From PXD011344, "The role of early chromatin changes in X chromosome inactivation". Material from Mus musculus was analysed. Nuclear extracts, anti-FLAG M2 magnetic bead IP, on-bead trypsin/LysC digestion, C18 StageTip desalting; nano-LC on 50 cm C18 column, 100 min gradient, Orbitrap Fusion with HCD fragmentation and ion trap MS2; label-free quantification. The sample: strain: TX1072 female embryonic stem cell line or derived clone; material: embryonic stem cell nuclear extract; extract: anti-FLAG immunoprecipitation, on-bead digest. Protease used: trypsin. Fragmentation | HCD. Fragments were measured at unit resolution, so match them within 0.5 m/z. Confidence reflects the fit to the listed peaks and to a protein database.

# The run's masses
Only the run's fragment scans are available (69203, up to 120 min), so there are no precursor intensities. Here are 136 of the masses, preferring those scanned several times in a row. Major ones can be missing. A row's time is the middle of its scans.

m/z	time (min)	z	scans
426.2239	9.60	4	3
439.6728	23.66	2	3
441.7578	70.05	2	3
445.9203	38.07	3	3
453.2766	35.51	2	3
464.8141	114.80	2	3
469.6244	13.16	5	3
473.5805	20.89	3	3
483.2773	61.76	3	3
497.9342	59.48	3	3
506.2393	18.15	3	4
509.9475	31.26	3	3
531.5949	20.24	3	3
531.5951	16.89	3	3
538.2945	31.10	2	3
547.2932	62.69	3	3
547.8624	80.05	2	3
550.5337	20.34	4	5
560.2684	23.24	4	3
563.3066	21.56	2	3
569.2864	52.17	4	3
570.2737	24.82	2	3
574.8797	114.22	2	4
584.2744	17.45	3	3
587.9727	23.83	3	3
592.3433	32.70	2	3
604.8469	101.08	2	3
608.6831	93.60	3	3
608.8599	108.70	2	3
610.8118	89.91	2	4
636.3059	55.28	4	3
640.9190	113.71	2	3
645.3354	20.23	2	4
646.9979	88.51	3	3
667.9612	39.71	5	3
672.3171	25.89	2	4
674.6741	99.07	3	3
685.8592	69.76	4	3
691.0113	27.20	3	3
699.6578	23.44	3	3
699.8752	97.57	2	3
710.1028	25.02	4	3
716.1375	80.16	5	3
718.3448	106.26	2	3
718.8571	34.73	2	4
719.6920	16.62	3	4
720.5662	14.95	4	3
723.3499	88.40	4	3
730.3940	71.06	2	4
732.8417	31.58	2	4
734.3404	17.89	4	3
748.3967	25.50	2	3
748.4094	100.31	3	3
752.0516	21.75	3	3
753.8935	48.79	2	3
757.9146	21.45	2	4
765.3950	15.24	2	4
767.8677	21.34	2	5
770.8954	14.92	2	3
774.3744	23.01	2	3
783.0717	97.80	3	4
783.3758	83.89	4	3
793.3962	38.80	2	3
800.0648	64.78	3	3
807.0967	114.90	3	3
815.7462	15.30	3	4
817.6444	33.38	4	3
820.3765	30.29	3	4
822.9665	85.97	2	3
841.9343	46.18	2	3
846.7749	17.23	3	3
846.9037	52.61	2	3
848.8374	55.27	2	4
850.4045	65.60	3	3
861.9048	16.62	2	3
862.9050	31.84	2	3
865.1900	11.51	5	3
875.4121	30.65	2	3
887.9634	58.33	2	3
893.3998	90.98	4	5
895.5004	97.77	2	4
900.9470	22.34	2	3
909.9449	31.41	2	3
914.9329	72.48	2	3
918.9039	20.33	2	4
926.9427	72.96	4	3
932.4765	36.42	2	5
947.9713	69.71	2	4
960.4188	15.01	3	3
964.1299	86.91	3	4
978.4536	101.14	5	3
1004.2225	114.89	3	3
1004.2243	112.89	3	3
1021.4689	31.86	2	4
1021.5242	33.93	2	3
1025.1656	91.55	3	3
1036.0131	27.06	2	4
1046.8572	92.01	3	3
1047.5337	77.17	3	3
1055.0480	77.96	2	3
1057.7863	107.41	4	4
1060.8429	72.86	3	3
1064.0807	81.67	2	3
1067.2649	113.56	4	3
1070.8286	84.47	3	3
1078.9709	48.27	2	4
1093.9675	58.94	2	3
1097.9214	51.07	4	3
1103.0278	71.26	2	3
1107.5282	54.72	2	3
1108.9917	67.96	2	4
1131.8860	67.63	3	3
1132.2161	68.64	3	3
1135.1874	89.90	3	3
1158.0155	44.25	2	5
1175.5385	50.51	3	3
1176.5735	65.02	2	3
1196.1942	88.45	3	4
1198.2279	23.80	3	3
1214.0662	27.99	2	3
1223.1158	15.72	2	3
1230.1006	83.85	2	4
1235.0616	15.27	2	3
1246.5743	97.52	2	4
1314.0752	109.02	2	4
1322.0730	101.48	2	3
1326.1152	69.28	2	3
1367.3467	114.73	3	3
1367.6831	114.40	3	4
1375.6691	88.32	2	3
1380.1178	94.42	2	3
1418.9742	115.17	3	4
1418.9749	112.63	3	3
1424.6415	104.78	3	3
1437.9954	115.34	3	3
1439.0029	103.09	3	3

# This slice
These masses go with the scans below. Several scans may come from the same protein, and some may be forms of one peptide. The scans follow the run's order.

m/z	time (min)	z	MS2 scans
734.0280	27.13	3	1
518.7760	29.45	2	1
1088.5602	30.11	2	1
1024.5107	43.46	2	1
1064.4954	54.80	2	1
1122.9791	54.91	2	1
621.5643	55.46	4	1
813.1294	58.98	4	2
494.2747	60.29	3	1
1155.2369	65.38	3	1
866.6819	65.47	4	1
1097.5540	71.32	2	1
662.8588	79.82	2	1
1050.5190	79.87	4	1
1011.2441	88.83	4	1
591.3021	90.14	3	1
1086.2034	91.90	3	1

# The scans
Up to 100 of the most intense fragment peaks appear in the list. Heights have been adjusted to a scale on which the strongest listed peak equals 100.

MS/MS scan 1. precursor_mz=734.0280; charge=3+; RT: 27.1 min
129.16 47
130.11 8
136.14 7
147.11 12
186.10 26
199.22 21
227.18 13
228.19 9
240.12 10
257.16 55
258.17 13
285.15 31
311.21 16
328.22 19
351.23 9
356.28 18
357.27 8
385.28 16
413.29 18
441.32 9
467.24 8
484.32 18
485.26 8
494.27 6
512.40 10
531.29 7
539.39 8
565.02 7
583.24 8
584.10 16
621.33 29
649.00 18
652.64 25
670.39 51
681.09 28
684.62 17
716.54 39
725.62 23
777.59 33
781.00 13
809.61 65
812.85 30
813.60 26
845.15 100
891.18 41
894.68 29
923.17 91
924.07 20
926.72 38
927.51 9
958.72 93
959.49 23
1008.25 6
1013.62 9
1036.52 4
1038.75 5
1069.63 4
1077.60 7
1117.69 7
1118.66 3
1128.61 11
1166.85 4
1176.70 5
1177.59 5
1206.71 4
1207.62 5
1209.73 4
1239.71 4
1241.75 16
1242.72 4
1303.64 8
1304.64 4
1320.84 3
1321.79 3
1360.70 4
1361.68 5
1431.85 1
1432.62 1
Possible peptides:
1. AGGVAGVAGEAGPPLDREGSASM[Oxidation]K	secure, 99%
Source protein: DENN domain-containing protein 2B (Dennd2b, Q924W7)
Ion assignments: 845.15: y17++, 958.72: y20++, 923.17: y19++, 809.61: y16++, 129.16: b2 or y1-H2O, 716.54: y14++, 285.15: b4, 894.68: y18++, 681.09: y13++, 186.10: b3, 652.64: y12++, 328.22: a5, 484.32: a7, 413.29: b6, 356.28: b5, 385.28: a6 or b10++, 781.00: y15++, 147.11: y1, 512.40: b7, 441.32: y8++, 1303.64: y12, 539.39: y5, 583.24: b8, 494.27: b7-H2O, 1008.25: y21++, 1304.64: y12 iso1, 1360.70: y13, 1206.71: y11, 1036.52: y22++, 1431.85: y14

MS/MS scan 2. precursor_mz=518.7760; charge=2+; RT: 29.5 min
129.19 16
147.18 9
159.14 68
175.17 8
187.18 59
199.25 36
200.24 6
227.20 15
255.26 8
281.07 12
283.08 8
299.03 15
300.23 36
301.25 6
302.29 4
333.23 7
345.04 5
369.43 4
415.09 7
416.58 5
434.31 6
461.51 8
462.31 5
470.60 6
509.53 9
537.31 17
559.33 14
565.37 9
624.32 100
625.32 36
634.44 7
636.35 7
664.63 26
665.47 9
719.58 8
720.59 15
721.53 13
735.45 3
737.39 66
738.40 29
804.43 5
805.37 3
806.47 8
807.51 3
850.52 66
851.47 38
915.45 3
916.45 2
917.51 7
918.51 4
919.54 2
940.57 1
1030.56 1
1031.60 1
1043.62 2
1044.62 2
Possible peptides:
1. SVLLSCTGTR	secure, 99%
Source protein: DENN domain-containing protein 2B (Dennd2b, Q924W7)
Ion assignments: 624.32: y6, 159.14: a2, 737.39: y7, 850.52: y8, 187.18: b2, 851.47: y8 iso1, 625.32: y6 iso1, 300.23: b3, 738.40: y7 iso1, 537.31: y5, 175.17: y1, 333.23: y3, 434.31: y4, 369.43: y7++

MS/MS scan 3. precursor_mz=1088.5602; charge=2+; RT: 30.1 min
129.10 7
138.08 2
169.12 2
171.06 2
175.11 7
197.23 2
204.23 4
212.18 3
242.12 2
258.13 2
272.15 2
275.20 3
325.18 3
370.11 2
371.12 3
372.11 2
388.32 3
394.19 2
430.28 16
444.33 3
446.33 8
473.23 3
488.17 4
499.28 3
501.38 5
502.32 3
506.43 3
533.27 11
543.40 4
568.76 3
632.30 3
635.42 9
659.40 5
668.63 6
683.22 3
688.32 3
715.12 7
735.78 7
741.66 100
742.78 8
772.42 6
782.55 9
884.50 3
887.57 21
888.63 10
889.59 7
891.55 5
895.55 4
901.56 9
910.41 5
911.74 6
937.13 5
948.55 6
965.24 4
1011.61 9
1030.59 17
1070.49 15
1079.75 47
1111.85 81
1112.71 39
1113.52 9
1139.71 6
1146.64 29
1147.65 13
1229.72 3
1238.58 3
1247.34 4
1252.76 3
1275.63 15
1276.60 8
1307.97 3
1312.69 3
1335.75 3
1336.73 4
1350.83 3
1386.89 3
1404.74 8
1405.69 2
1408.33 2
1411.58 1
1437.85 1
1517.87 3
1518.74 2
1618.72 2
Possible peptides:
1. KTGTLGTLEEPTGTASVSPSSR	secure, 99%
Source protein: DENN domain-containing protein 2B (Dennd2b, Q924W7)
Ion assignments: 1079.75: precursor-H2O++, 1146.64: y12, 1030.59: b10, 1275.63: y13, 1147.65: y12 iso1, 533.27: y5, 901.56: b9, 1404.74: y14, 1276.60: y13 iso1, 446.33: y4, 175.11: y1, 948.55: y10, 501.38: b5, 659.40: b7, 891.55: y9, 884.50: b9-NH3, 1517.87: y15, 632.30: y6, 388.32: b4, 212.18: b2-H2O, 1518.74: y15 iso1, 1405.69: y14 iso1

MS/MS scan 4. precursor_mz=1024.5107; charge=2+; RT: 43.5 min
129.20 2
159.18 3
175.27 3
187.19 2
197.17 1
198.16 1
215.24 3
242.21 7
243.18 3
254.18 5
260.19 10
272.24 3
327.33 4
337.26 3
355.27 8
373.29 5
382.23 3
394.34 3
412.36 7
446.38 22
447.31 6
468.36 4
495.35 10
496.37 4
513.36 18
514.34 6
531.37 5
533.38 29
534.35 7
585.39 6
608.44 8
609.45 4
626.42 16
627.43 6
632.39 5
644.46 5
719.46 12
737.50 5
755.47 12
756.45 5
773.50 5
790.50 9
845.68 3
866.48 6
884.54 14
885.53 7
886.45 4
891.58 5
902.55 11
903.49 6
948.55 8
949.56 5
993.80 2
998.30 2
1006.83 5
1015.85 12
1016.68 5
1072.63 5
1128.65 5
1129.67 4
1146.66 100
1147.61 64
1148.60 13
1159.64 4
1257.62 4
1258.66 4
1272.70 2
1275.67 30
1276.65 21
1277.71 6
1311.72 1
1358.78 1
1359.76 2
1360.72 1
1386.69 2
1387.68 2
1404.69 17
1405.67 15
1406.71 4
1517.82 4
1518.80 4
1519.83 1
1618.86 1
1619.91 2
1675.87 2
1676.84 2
Relative to scan 3, this peptide measures about 128.10 Da lighter. Shared peaks include that scan's y5, y6, y9, y10, y12, y13, y14 and y15. Moved by the same mass: scan 3's b4 to 260.19 (b3 here), b5 to 373.29 (b4 here), b7 to 531.37 (b6 here), b10 to 902.55 (b9 here).
Possible peptides:
1. TGTLGTLEEPTGTASVSPSSR	secure, 99%
Source protein: DENN domain-containing protein 2B (Dennd2b, Q924W7)
Ion assignments: 1146.66: y12, 1147.61: y12 iso1, 1275.67: y13, 533.38: y5, 446.38: y4, 1276.65: y13 iso1, 513.36: b6-H2O, 1404.69: y14, 626.42: b7-H2O, 1405.67: y14 iso1, 884.54: b9-H2O, 755.47: b8-H2O, 1015.85: precursor-H2O++, 719.46: y7, 902.55: b9, 260.19: b3, 790.50: y8, 948.55: y10, 355.27: b4-H2O, 412.36: b5-H2O, 242.21: b3-H2O, 534.35: y5 iso1, 903.49: b9 iso1, 447.31: y4 iso1, 632.39: y6, 891.58: y9, 531.37: b6, 949.56: y10 iso1, 644.46: b7, 1128.65: y12-H2O, 1072.63: a11, 373.29: b4, 1518.80: y15 iso1, 1517.82: y15, 1257.62: y13-H2O, 175.27: y1, 159.18: b2, 1386.69: y14-H2O, 1675.87: y17, 1676.84: y17 iso1, 1618.86: y16, 1311.72: b14-H2O

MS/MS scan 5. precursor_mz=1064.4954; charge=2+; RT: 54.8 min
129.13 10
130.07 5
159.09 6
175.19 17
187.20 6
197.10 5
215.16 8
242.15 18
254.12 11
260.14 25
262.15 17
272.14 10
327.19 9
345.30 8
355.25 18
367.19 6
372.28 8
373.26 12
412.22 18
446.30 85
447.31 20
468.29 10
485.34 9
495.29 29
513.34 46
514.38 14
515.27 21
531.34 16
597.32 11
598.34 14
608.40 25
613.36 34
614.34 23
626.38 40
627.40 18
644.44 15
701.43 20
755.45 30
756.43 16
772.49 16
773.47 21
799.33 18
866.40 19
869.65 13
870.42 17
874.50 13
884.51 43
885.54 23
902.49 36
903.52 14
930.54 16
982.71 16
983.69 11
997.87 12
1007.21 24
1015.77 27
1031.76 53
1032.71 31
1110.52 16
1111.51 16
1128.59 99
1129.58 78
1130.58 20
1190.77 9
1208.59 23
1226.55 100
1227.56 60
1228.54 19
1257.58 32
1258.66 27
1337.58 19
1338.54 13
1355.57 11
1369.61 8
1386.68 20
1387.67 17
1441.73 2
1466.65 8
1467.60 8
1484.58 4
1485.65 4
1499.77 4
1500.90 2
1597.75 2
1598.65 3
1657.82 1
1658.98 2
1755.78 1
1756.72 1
Against scan 4, the neutral mass is about 79.97 Da heavier. Recurring here: scan 4's b2, b3, b4, b6, b7, b9, y1 and y4. Moved by the same mass: that scan's y5 to 613.36, y7 to 799.33, y8 to 870.42, y12 to 1226.55, y13 to 1355.57.
Possible peptides:
1. TGTLGTLEEPTGTASVS[Phospho]PSSR	secure, 98%
Source protein: DENN domain-containing protein 2B (Dennd2b, Q924W7)
Ion assignments: 1226.55: y12, 1128.59: y12-H3PO4, 446.30: y4, 1129.58: y11, 1227.56: y12 iso1, 513.34: b6-H2O, 884.51: b9-H2O, 626.38: b7-H2O, 902.49: b9, 613.36: y5, 1257.58: y13-H3PO4, 755.45: b8-H2O, 1015.77: precursor-H3PO4++, 260.14: b3, 1208.59: y12-H2O, 885.54: b9-H2O iso1, 515.27: y5-H3PO4, 773.47: b8, 1386.68: y14-H3PO4, 701.43: y7-H3PO4, 447.31: y4 iso1, 1130.58: y11 iso1, 1337.58: y13-H2O, 799.33: y7, 242.15: b3-H2O, 355.25: b4-H2O, 412.22: b5-H2O, 627.40: b7-H2O iso1, 262.15: y2, 175.19: y1, 1387.67: y14-H3PO4 iso1, 870.42: y8, 772.49: y8-H3PO4, 756.43: b8-H2O iso1, 531.34: b6, 930.54: y10-H3PO4, 644.44: b7, 903.52: b9 iso1, 514.38: b6-H2O iso1, 1338.54: y13-H2O iso1, 874.50: a9, 373.26: b4, 1355.57: y13, 345.30: a4, 1466.65: y14-H2O, 159.09: b2, 1484.58: y14, 1499.77: y15-H3PO4, 1485.65: y14 iso1, 1597.75: y15, 1500.90: y15-H3PO4 iso1, 1755.78: y17, 1756.72: y17 iso1, 1657.82: y17-H3PO4

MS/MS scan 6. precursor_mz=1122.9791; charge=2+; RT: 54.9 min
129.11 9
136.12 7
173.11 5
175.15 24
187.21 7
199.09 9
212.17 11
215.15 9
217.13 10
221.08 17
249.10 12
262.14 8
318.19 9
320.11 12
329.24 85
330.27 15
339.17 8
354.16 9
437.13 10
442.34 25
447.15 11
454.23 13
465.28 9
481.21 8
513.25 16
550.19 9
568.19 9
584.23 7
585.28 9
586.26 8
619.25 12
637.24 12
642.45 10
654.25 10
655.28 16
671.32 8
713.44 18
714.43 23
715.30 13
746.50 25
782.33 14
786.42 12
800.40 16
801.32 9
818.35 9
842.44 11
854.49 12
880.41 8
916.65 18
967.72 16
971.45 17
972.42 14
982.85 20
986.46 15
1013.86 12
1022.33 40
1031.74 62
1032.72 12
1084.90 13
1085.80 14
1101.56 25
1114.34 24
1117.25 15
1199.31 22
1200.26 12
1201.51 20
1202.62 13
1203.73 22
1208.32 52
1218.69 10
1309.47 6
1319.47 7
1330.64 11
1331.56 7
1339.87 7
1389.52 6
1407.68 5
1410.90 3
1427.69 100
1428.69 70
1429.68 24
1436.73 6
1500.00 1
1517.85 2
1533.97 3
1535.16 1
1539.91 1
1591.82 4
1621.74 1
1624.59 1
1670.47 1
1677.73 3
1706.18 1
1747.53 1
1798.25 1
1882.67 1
Possible peptides:
1. TFSECSYPETEEEAEALPGR	secure, 99%
Source protein: DENN domain-containing protein 2B (Dennd2b, Q924W7)
Ion assignments: 1427.69: y13, 329.24: y3, 1428.69: y13 iso1, 442.34: y4, 1114.34: precursor-H2O++, 175.15: y1, 714.43: y13++, 1201.51: y11, 713.44: y7, 971.45: y9, 221.08: a2, 800.40: b7-H2O, 513.25: y5, 655.28: b6, 972.42: y9 iso1, 1202.62: y11 iso1, 249.10: b2, 637.24: b6-H2O, 1330.64: y12, 842.44: y8, 447.15: b4-H2O, 437.13: a4, 642.45: y6, 801.32: b7-H2O iso1, 550.19: b5-H2O, 465.28: b4, 568.19: b5, 215.15: y2-NH3, 318.19: b3-H2O, 818.35: b7, 136.12: imm(Y), 1331.56: y12 iso1, 1677.73: y15

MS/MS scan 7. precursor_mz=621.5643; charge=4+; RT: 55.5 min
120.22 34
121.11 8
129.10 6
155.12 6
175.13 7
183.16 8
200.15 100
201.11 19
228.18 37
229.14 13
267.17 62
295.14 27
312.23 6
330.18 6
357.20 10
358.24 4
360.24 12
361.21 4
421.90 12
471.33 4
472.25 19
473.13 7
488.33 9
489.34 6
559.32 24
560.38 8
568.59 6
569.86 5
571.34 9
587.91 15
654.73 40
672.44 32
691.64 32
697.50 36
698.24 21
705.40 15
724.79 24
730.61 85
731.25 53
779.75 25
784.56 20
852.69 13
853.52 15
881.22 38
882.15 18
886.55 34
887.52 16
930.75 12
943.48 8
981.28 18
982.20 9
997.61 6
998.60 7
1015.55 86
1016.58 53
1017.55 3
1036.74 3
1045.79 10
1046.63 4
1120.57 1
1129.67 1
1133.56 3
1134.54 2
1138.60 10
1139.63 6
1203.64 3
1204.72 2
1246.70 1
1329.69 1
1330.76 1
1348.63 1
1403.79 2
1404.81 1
Possible peptides:
1. FFVETVGHYSLFLTHSEKGER	secure, 99%
Source protein: DENN domain-containing protein 2B (Dennd2b, Q924W7)
Ion assignments: 730.61: y19+++, 267.17: a2, 654.73: y17+++, 881.22: y15++, 697.50: y18+++, 120.22: imm(F), 295.14: b2, 779.75: y20+++, 472.25: y4-NH3 or y8++, 981.28: y17++, 705.40: y6 or b6-H2O, 587.91: y15+++ or b15-H2O+++, 852.69: y14++, 930.75: y16++, 421.90: y7++, 1045.79: y18++, 943.48: y8, 175.13: y1, 471.33: y4-H2O, 1036.74: y18-H2O++, 1203.64: y10, 1204.72: y10 iso1, 1403.79: y12, 1404.81: y12 iso1

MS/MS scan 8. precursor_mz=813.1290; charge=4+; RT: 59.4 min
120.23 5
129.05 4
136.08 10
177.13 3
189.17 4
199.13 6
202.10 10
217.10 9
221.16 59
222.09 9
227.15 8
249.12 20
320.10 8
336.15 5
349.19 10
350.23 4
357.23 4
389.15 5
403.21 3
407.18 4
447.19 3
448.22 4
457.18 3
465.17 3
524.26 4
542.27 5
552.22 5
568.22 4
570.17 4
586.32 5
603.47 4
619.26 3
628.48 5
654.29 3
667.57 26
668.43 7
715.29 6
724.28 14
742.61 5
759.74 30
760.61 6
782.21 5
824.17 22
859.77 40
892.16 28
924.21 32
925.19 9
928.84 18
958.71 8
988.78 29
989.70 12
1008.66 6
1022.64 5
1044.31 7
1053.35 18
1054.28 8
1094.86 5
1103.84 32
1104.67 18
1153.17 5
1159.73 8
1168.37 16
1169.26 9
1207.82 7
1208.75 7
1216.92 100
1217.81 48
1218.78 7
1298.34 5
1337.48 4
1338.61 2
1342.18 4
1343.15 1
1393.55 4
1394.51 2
Against scan 6, the neutral mass is about 1004.54 Da heavier. The peaks in common include that scan's b2, b4 and b5. Shifted by that mass, divided by the ion's charge: that scan's y13++ to 1216.92 (y21++ here).
Possible peptides:
1. TFSECSYPETEEEAEALPGRDSLYRLEK	secure, 99%
Source protein: DENN domain-containing protein 2B (Dennd2b, Q924W7)
Ion assignments: 1216.92: y21++, 221.16: a2, 859.77: y15++, 1103.84: y19++, 924.21: y16++, 759.74: y13++, 988.78: y17++, 667.57: y11++, 824.17: y14++, 249.12: b2, 1053.35: y18++, 1168.37: y20++, 724.28: y12++, 136.08: imm(Y), 958.71: b17++, 336.15: b3, 1298.34: y22++, 120.23: imm(F), 389.15: y3, 129.05: y1-H2O, 568.22: b5, 465.17: b4, 447.19: b4-H2O

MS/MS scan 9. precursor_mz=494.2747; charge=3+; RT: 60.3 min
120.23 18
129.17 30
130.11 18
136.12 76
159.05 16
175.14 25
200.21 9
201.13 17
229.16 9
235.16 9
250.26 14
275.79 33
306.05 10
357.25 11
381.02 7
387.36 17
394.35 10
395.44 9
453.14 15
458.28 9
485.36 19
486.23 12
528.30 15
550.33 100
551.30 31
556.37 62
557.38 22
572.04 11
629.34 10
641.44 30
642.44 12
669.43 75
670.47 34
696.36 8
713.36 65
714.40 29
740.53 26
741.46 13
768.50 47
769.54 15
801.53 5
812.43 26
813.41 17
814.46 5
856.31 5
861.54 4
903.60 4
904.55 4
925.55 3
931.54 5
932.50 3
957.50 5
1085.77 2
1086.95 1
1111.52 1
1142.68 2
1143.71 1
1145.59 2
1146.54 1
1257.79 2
Possible peptides:
1. RGISAALVYPFMR	secure, 99%
Source protein: DENN domain-containing protein 2B (Dennd2b, Q924W7)
Ion assignments: 550.33: y4, 136.12: imm(Y), 669.43: b7, 713.36: y5, 556.37: b6, 768.50: b8, 670.47: b7 iso1, 275.79: y4++, 551.30: y4 iso1, 129.17: a1, 714.40: y5 iso1, 812.43: y6, 175.14: y1, 557.38: b6 iso1, 485.36: b5, 120.23: imm(F), 813.41: y6 iso1, 769.54: b8 iso1, 453.14: y3, 357.25: y5++, 306.05: y2, 696.36: y5-NH3, 931.54: b9, 903.60: a9, 932.50: b9 iso1, 925.55: y7

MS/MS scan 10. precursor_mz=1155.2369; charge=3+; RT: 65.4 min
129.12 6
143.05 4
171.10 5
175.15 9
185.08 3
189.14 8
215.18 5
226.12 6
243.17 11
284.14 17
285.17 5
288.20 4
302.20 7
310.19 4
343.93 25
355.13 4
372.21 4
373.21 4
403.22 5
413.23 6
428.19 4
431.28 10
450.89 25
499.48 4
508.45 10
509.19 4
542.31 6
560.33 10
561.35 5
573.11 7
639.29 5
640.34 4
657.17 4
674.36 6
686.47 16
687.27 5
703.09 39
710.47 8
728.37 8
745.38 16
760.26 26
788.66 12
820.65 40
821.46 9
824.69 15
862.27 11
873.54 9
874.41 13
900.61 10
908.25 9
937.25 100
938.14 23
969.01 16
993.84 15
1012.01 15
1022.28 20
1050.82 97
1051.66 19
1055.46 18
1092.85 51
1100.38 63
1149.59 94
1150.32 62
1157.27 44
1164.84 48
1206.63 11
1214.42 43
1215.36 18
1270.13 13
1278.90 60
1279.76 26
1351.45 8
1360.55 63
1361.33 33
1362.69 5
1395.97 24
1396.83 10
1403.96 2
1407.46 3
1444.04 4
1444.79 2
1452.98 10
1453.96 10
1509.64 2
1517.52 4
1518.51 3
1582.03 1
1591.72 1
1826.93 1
Possible peptides:
1. STLEENAYEDIVGGLPKENPYEDVDLKNRR	secure, 99%
Source protein: DENN domain-containing protein 2B (Dennd2b, Q924W7)
Ion assignments: 937.25: y15++, 1050.82: y18++, 1149.59: precursor-H2O+++, 1100.38: y19++, 1360.55: y23++, 1278.90: y22++, 1092.85: y28+++, 1214.42: y21++, 703.09: y11++, 760.26: y12++, 343.93: y5++, 450.89: y7++, 1395.97: y24++, 1022.28: y17++, 284.14: b3-H2O, 969.01: y25+++, 686.47: y5, 745.38: b7, 1012.01: y26+++, 993.84: y16++, 824.69: y13++, 1270.13: y22-NH3++ or y22-H2O++, 431.28: b4, 900.61: y7, 508.45: y8++, 1452.98: y25++, 560.33: b5, 908.25: b8, 175.15: y1, 189.14: b2, 302.20: b3, 674.36: b6, 542.31: b5-H2O, 413.23: b4-H2O, 171.10: b2-H2O, 403.22: a4, 687.27: y5 iso1, 1517.52: y26++, 428.19: y3-NH3, 1591.72: b15

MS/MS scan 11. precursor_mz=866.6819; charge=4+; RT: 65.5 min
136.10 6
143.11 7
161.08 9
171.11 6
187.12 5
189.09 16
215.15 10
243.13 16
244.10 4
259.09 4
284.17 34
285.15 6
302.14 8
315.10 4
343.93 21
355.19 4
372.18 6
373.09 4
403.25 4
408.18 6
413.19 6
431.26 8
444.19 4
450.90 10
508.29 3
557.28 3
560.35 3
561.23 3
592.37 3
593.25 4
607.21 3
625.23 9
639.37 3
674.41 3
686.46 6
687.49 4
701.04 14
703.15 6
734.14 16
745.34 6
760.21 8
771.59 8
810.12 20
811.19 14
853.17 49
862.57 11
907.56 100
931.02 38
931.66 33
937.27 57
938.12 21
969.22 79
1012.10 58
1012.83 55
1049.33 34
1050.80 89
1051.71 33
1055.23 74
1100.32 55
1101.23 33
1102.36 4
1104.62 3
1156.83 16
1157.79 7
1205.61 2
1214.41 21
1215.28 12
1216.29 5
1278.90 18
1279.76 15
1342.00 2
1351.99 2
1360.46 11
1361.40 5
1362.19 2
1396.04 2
Same neutral mass as scan 10, in a different charge state and at about the same time. Shared peaks include scan 10's y15++, y18++, y19++, y21++, y22++, y23++, y25+++ and y26+++.
Possible peptides:
1. STLEENAYEDIVGGLPKENPYEDVDLKNRR	secure, 99%
Source protein: DENN domain-containing protein 2B (Dennd2b, Q924W7)
Ion assignments: 907.56: y23+++, 1050.80: y18++, 969.22: y25+++, 1055.23: y27+++, 1012.10: y26+++, 937.27: y15++, 1100.32: y19++, 853.17: y22+++, 931.02: y24+++, 284.17: b3-H2O, 1214.41: y21++, 343.93: y5++, 810.12: y21+++, 1278.90: y22++, 1156.83: y20++, 734.14: y19+++, 189.09: b2, 701.04: y18+++, 1360.46: y23++, 862.57: precursor-H2O++++, 450.90: y7++, 625.23: y15+++, 161.08: a2, 771.59: y20+++, 302.14: b3, 431.26: b4, 171.11: b2-H2O, 136.10: imm(Y), 413.19: b4-H2O, 745.34: b7, 686.46: y5, 403.25: a4, 560.35: b5, 508.29: y8++, 674.41: b6

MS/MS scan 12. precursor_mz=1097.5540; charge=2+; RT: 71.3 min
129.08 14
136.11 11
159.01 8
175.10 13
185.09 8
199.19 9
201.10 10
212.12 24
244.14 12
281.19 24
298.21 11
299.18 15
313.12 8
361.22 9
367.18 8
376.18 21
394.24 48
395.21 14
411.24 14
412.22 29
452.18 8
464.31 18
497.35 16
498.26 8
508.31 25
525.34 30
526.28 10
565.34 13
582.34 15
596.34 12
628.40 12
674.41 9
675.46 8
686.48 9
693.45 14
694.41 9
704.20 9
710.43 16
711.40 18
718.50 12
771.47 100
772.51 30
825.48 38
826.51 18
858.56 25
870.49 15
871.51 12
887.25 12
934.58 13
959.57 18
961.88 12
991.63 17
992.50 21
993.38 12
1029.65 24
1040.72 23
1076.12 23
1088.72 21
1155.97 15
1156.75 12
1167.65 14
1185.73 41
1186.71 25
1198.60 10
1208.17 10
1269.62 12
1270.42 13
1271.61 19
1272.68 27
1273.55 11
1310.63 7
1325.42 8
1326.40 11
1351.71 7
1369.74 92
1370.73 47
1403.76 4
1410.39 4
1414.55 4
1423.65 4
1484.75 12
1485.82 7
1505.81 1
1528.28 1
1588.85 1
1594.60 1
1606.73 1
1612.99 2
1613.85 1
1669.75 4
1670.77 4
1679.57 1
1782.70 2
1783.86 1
Possible peptides:
1. NPSLLGQDPSPETSPPICTLK	secure, 99%
Source protein: DENN domain-containing protein 2B (Dennd2b, Q924W7)
Ion assignments: 771.47: y7, 1369.74: y13, 394.24: b4-H2O, 1370.73: y13 iso1, 1185.73: y11, 825.48: b8, 525.34: b5, 772.51: y7 iso1, 412.22: b4, 1272.68: y12, 858.56: y8, 508.31: b5-NH3, 1186.71: y11 iso1, 281.19: b3-H2O, 212.12: b2, 1040.72: y20++, 992.50: b10-NH3, 959.57: y9, 826.51: b8 iso1, 464.31: y4, 710.43: b7, 497.35: a5, 299.18: b3, 582.34: b6, 693.45: b7-NH3, 129.08: y1-H2O, 1167.65: y11-H2O, 565.34: b6-NH3, 993.38: b10-NH3 iso1, 1484.75: y14, 1273.55: y12 iso1, 526.28: b5 iso1, 361.22: y3, 674.41: y6, 1351.71: y13-H2O, 1485.82: y14 iso1, 1670.77: y16 iso1, 1423.65: b14, 1669.75: y16

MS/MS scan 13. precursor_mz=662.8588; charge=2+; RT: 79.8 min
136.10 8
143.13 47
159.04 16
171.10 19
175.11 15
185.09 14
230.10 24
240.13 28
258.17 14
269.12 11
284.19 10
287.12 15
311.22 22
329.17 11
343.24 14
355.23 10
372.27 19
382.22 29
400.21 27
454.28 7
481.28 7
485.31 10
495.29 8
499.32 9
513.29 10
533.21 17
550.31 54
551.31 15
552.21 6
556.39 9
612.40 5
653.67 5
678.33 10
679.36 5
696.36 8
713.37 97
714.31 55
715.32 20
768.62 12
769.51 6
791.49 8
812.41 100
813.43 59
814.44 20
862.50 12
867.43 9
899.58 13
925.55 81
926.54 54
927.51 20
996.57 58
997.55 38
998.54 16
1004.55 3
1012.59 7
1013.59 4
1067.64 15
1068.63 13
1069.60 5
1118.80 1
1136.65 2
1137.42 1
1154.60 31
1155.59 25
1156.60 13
Relative to scan 9, the neutral mass is about 156.10 Da lighter. Recurring here: scan 9's y1, y4, y5, y6 and y7. Shifted by that mass: scan 9's b5 to 329.17 (b4 here), b6 to 400.21 (b5 here), b7 to 513.29 (b6 here), b8 to 612.40 (b7 here).
Possible peptides:
1. GISAALVYPFMR	secure, 99%
Source protein: DENN domain-containing protein 2B (Dennd2b, Q924W7)
Ion assignments: 812.41: y6, 713.37: y5, 925.55: y7, 813.43: y6 iso1, 996.57: y8, 714.31: y5 iso1, 926.54: y7 iso1, 550.31: y4, 143.13: a2, 997.55: y8 iso1, 1154.60: y10, 382.22: b5-H2O, 240.13: b3-H2O, 400.21: b5, 1155.59: y10 iso1, 230.10: a3, 311.22: b4-H2O, 372.27: a5, 171.10: b2, 533.21: y4-NH3, 551.31: y4 iso1, 1067.64: y9, 175.11: y1, 258.17: b3, 329.17: b4, 513.29: b6, 485.31: a6, 136.10: imm(Y), 696.36: y5-NH3, 495.29: b6-H2O, 612.40: b7, 1136.65: y10-H2O

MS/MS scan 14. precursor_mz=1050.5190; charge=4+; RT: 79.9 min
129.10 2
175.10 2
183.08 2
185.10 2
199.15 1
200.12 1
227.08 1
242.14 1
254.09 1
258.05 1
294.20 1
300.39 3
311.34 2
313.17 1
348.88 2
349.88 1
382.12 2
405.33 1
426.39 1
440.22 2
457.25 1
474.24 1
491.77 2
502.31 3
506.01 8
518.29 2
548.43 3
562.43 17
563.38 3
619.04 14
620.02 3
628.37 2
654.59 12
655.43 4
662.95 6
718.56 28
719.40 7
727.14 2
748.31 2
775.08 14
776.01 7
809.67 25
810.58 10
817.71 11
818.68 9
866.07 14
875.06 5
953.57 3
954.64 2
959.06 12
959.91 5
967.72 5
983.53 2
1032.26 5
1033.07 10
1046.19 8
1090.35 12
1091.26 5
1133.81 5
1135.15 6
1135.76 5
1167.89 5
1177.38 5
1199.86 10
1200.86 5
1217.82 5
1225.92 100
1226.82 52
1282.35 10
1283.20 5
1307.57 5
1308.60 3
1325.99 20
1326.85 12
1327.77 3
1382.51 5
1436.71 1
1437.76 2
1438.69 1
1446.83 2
Possible peptides:
1. RHSHDDMMLLAQLSLPSSPSSLNEDSLSTTSELLSSRR at M+1	probable, 85%
2. anything else	outside chance, 15%
Source protein: DENN domain-containing protein 2B (Dennd2b, Q924W7)
Ion assignments: 1225.92: y23++, 718.56: b12++, 809.67: b14-H2O++, 1325.99: y25++, 562.43: b9++, 775.08: b13++, 619.04: b10++ or y11++, 866.07: b15-H2O++, 1090.35: y20++, 654.59: b11++, 817.71: y23+++, 1282.35: y24++, 506.01: b8++, 1177.38: y22++, 875.06: b15++, 1382.51: y26++, 1307.57: b11, 1133.81: y21++, 1308.60: b11 iso1

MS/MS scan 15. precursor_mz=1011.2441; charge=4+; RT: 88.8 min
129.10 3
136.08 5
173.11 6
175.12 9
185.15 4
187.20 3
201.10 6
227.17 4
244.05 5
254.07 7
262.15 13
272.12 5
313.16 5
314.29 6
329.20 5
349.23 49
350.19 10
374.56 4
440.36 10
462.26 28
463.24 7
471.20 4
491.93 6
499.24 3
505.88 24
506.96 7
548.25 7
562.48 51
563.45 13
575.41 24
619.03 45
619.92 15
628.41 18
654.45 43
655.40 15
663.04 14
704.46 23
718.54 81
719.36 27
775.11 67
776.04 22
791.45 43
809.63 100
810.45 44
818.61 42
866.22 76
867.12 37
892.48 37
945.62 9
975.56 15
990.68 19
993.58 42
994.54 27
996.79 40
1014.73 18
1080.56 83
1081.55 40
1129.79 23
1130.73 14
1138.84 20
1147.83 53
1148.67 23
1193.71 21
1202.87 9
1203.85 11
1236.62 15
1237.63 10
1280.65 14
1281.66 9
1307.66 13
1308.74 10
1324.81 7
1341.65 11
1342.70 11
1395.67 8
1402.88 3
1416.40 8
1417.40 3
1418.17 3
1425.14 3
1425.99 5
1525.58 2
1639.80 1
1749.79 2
Possible peptides:
1. RHSHDDMMLLAQLSLPSSPSSLNEDSLSTTSELLSSR	secure, 99%
Source protein: DENN domain-containing protein 2B (Dennd2b, Q924W7)
Ion assignments: 1080.56: y10, 718.54: b12++, 775.11: b13++, 1147.83: y22++, 562.48: b9++, 349.23: y3, 619.03: b10++, 654.45: b11++, 791.45: y7, 993.58: y9, 818.61: b14++, 1081.55: y10 iso1, 892.48: y8, 462.26: y4, 994.54: y9 iso1, 505.88: b8++, 575.41: y5, 704.46: y6, 1193.71: y11, 975.56: y9-H2O, 1236.62: b10, 1280.65: y12, 262.15: y2, 1307.66: b11, 350.19: y3 iso1, 1308.74: b11 iso1, 1237.63: b10 iso1, 440.36: b7++, 1202.87: b22++, 175.12: y1, 1281.66: y12 iso1, 1395.67: y13, 1416.40: b26-H2O++, 463.24: y4 iso1, 374.56: b6++, 129.10: a1, 1425.14: b26++

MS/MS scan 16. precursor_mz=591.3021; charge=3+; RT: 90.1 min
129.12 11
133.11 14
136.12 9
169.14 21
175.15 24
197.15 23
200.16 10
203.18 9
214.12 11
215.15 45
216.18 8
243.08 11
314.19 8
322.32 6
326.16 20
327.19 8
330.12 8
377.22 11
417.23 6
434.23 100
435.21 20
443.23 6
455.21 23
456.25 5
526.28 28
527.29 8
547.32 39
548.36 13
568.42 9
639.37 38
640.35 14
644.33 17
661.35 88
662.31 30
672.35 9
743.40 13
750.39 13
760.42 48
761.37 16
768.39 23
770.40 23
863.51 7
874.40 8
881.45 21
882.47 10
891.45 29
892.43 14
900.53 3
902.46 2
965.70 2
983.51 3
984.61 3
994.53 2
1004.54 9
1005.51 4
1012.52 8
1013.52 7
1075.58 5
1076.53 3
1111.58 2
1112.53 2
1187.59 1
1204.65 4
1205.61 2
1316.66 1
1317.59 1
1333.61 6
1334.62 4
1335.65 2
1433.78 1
Possible peptides:
1. ELPVEEALMVNLGSDR	secure, 99%
Source protein: DENN domain-containing protein 2B (Dennd2b, Q924W7)
Ion assignments: 434.23: y4, 661.35: y6, 760.42: y7, 215.15: a2, 547.32: y5, 662.31: y6 iso1, 891.45: y8, 175.15: y1, 768.39: b7, 881.45: b8, 435.21: y4 iso1, 644.33: y6-NH3, 761.37: y7 iso1, 892.43: y8 iso1, 750.39: b7-H2O, 548.36: y5 iso1, 743.40: y7-NH3, 243.08: b2, 377.22: y3, 882.47: b8 iso1, 1004.54: y9, 568.42: b5, 874.40: y8-NH3, 1012.52: b9, 863.51: b8-H2O, 1013.52: b9 iso1, 1333.61: y12, 417.23: y4-NH3, 1075.58: y10, 1334.62: y12 iso1, 1005.51: y9 iso1, 1204.65: y11, 1076.53: y10 iso1, 1111.58: b10, 994.53: b9-H2O, 1205.61: y11 iso1, 1112.53: b10 iso1

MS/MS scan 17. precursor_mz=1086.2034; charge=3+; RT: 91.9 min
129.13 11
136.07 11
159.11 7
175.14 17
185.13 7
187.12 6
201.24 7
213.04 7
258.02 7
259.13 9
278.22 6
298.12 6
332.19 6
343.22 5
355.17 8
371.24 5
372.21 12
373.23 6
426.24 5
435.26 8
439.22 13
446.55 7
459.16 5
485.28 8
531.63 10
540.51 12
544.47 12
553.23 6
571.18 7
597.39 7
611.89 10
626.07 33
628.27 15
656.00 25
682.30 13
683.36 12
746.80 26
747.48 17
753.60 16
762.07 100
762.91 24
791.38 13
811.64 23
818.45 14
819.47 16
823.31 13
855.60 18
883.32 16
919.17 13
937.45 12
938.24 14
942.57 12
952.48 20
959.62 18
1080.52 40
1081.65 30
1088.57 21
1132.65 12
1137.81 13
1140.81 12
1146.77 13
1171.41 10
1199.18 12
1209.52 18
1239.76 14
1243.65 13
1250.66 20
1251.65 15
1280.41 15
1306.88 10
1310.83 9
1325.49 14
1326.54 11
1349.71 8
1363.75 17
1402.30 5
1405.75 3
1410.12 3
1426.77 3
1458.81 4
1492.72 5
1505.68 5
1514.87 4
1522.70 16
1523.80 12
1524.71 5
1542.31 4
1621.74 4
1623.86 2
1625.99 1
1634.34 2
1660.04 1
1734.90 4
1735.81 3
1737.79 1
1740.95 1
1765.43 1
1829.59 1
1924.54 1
Possible peptides:
1. GLFEQRVEQYLEELPDTEQSGMNKFLR	secure, 99%
Source protein: DENN domain-containing protein 2B (Dennd2b, Q924W7)
Ion assignments: 762.07: y13++, 1080.52: y9, 626.07: b10++, 1081.65: y9 iso1, 746.80: b12++, 656.00: y11++, 811.64: b13++, 1250.66: b10, 952.48: y8, 959.62: b8, 1209.52: y10, 1363.75: b11, 175.14: y1, 883.32: y15++, 1522.70: y13, 1251.65: b10 iso1, 818.45: y14++, 682.30: b11++, 791.38: y6-NH3, 1523.80: y13 iso1, 937.45: y23+++, 544.47: b9++, 136.07: imm(Y), 435.26: y3, 1492.72: b12, 1505.68: y13-NH3, 1734.90: b14, 1621.74: b13, 1405.75: y23++, 1735.81: b14 iso1

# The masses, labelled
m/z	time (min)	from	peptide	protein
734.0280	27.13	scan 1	AGGVAGVAGEAGPPLDREGSASM[Oxidation]K	Dennd2b
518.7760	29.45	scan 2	SVLLSCTGTR	Dennd2b
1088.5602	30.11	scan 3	KTGTLGTLEEPTGTASVSPSSR	Dennd2b
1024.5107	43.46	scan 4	TGTLGTLEEPTGTASVSPSSR	Dennd2b
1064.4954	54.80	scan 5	TGTLGTLEEPTGTASVS[Phospho]PSSR	Dennd2b
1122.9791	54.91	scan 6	TFSECSYPETEEEAEALPGR	Dennd2b
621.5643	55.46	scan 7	FFVETVGHYSLFLTHSEKGER	Dennd2b
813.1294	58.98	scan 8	TFSECSYPETEEEAEALPGRDSLYRLEK	Dennd2b
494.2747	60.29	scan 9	RGISAALVYPFMR	Dennd2b
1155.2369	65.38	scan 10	STLEENAYEDIVGGLPKENPYEDVDLKNRR	Dennd2b
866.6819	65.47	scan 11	STLEENAYEDIVGGLPKENPYEDVDLKNRR	Dennd2b
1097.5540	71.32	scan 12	NPSLLGQDPSPETSPPICTLK	Dennd2b
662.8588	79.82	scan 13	GISAALVYPFMR	Dennd2b
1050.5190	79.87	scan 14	RHSHDDMMLLAQLSLPSSPSSLNEDSLSTTSELLSSRR at M+1	Dennd2b
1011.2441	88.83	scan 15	RHSHDDMMLLAQLSLPSSPSSLNEDSLSTTSELLSSR	Dennd2b
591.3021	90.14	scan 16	ELPVEEALMVNLGSDR	Dennd2b
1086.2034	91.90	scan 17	GLFEQRVEQYLEELPDTEQSGMNKFLR	Dennd2b

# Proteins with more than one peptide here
- Scans 1, 2, 3, 4, 5, 6, 7, 8, 9, 10, 11, 12, 13, 14, 15, 16 and 17: 15 peptides of DENN domain-containing protein 2B (Dennd2b, Q924W7). These scans cover residues 74-94, 146-155, 228-255, 313-358, 478-507, 569-606, 816-828, 958-973, 1030-1050 and 1095-1121 of its 1134 residues.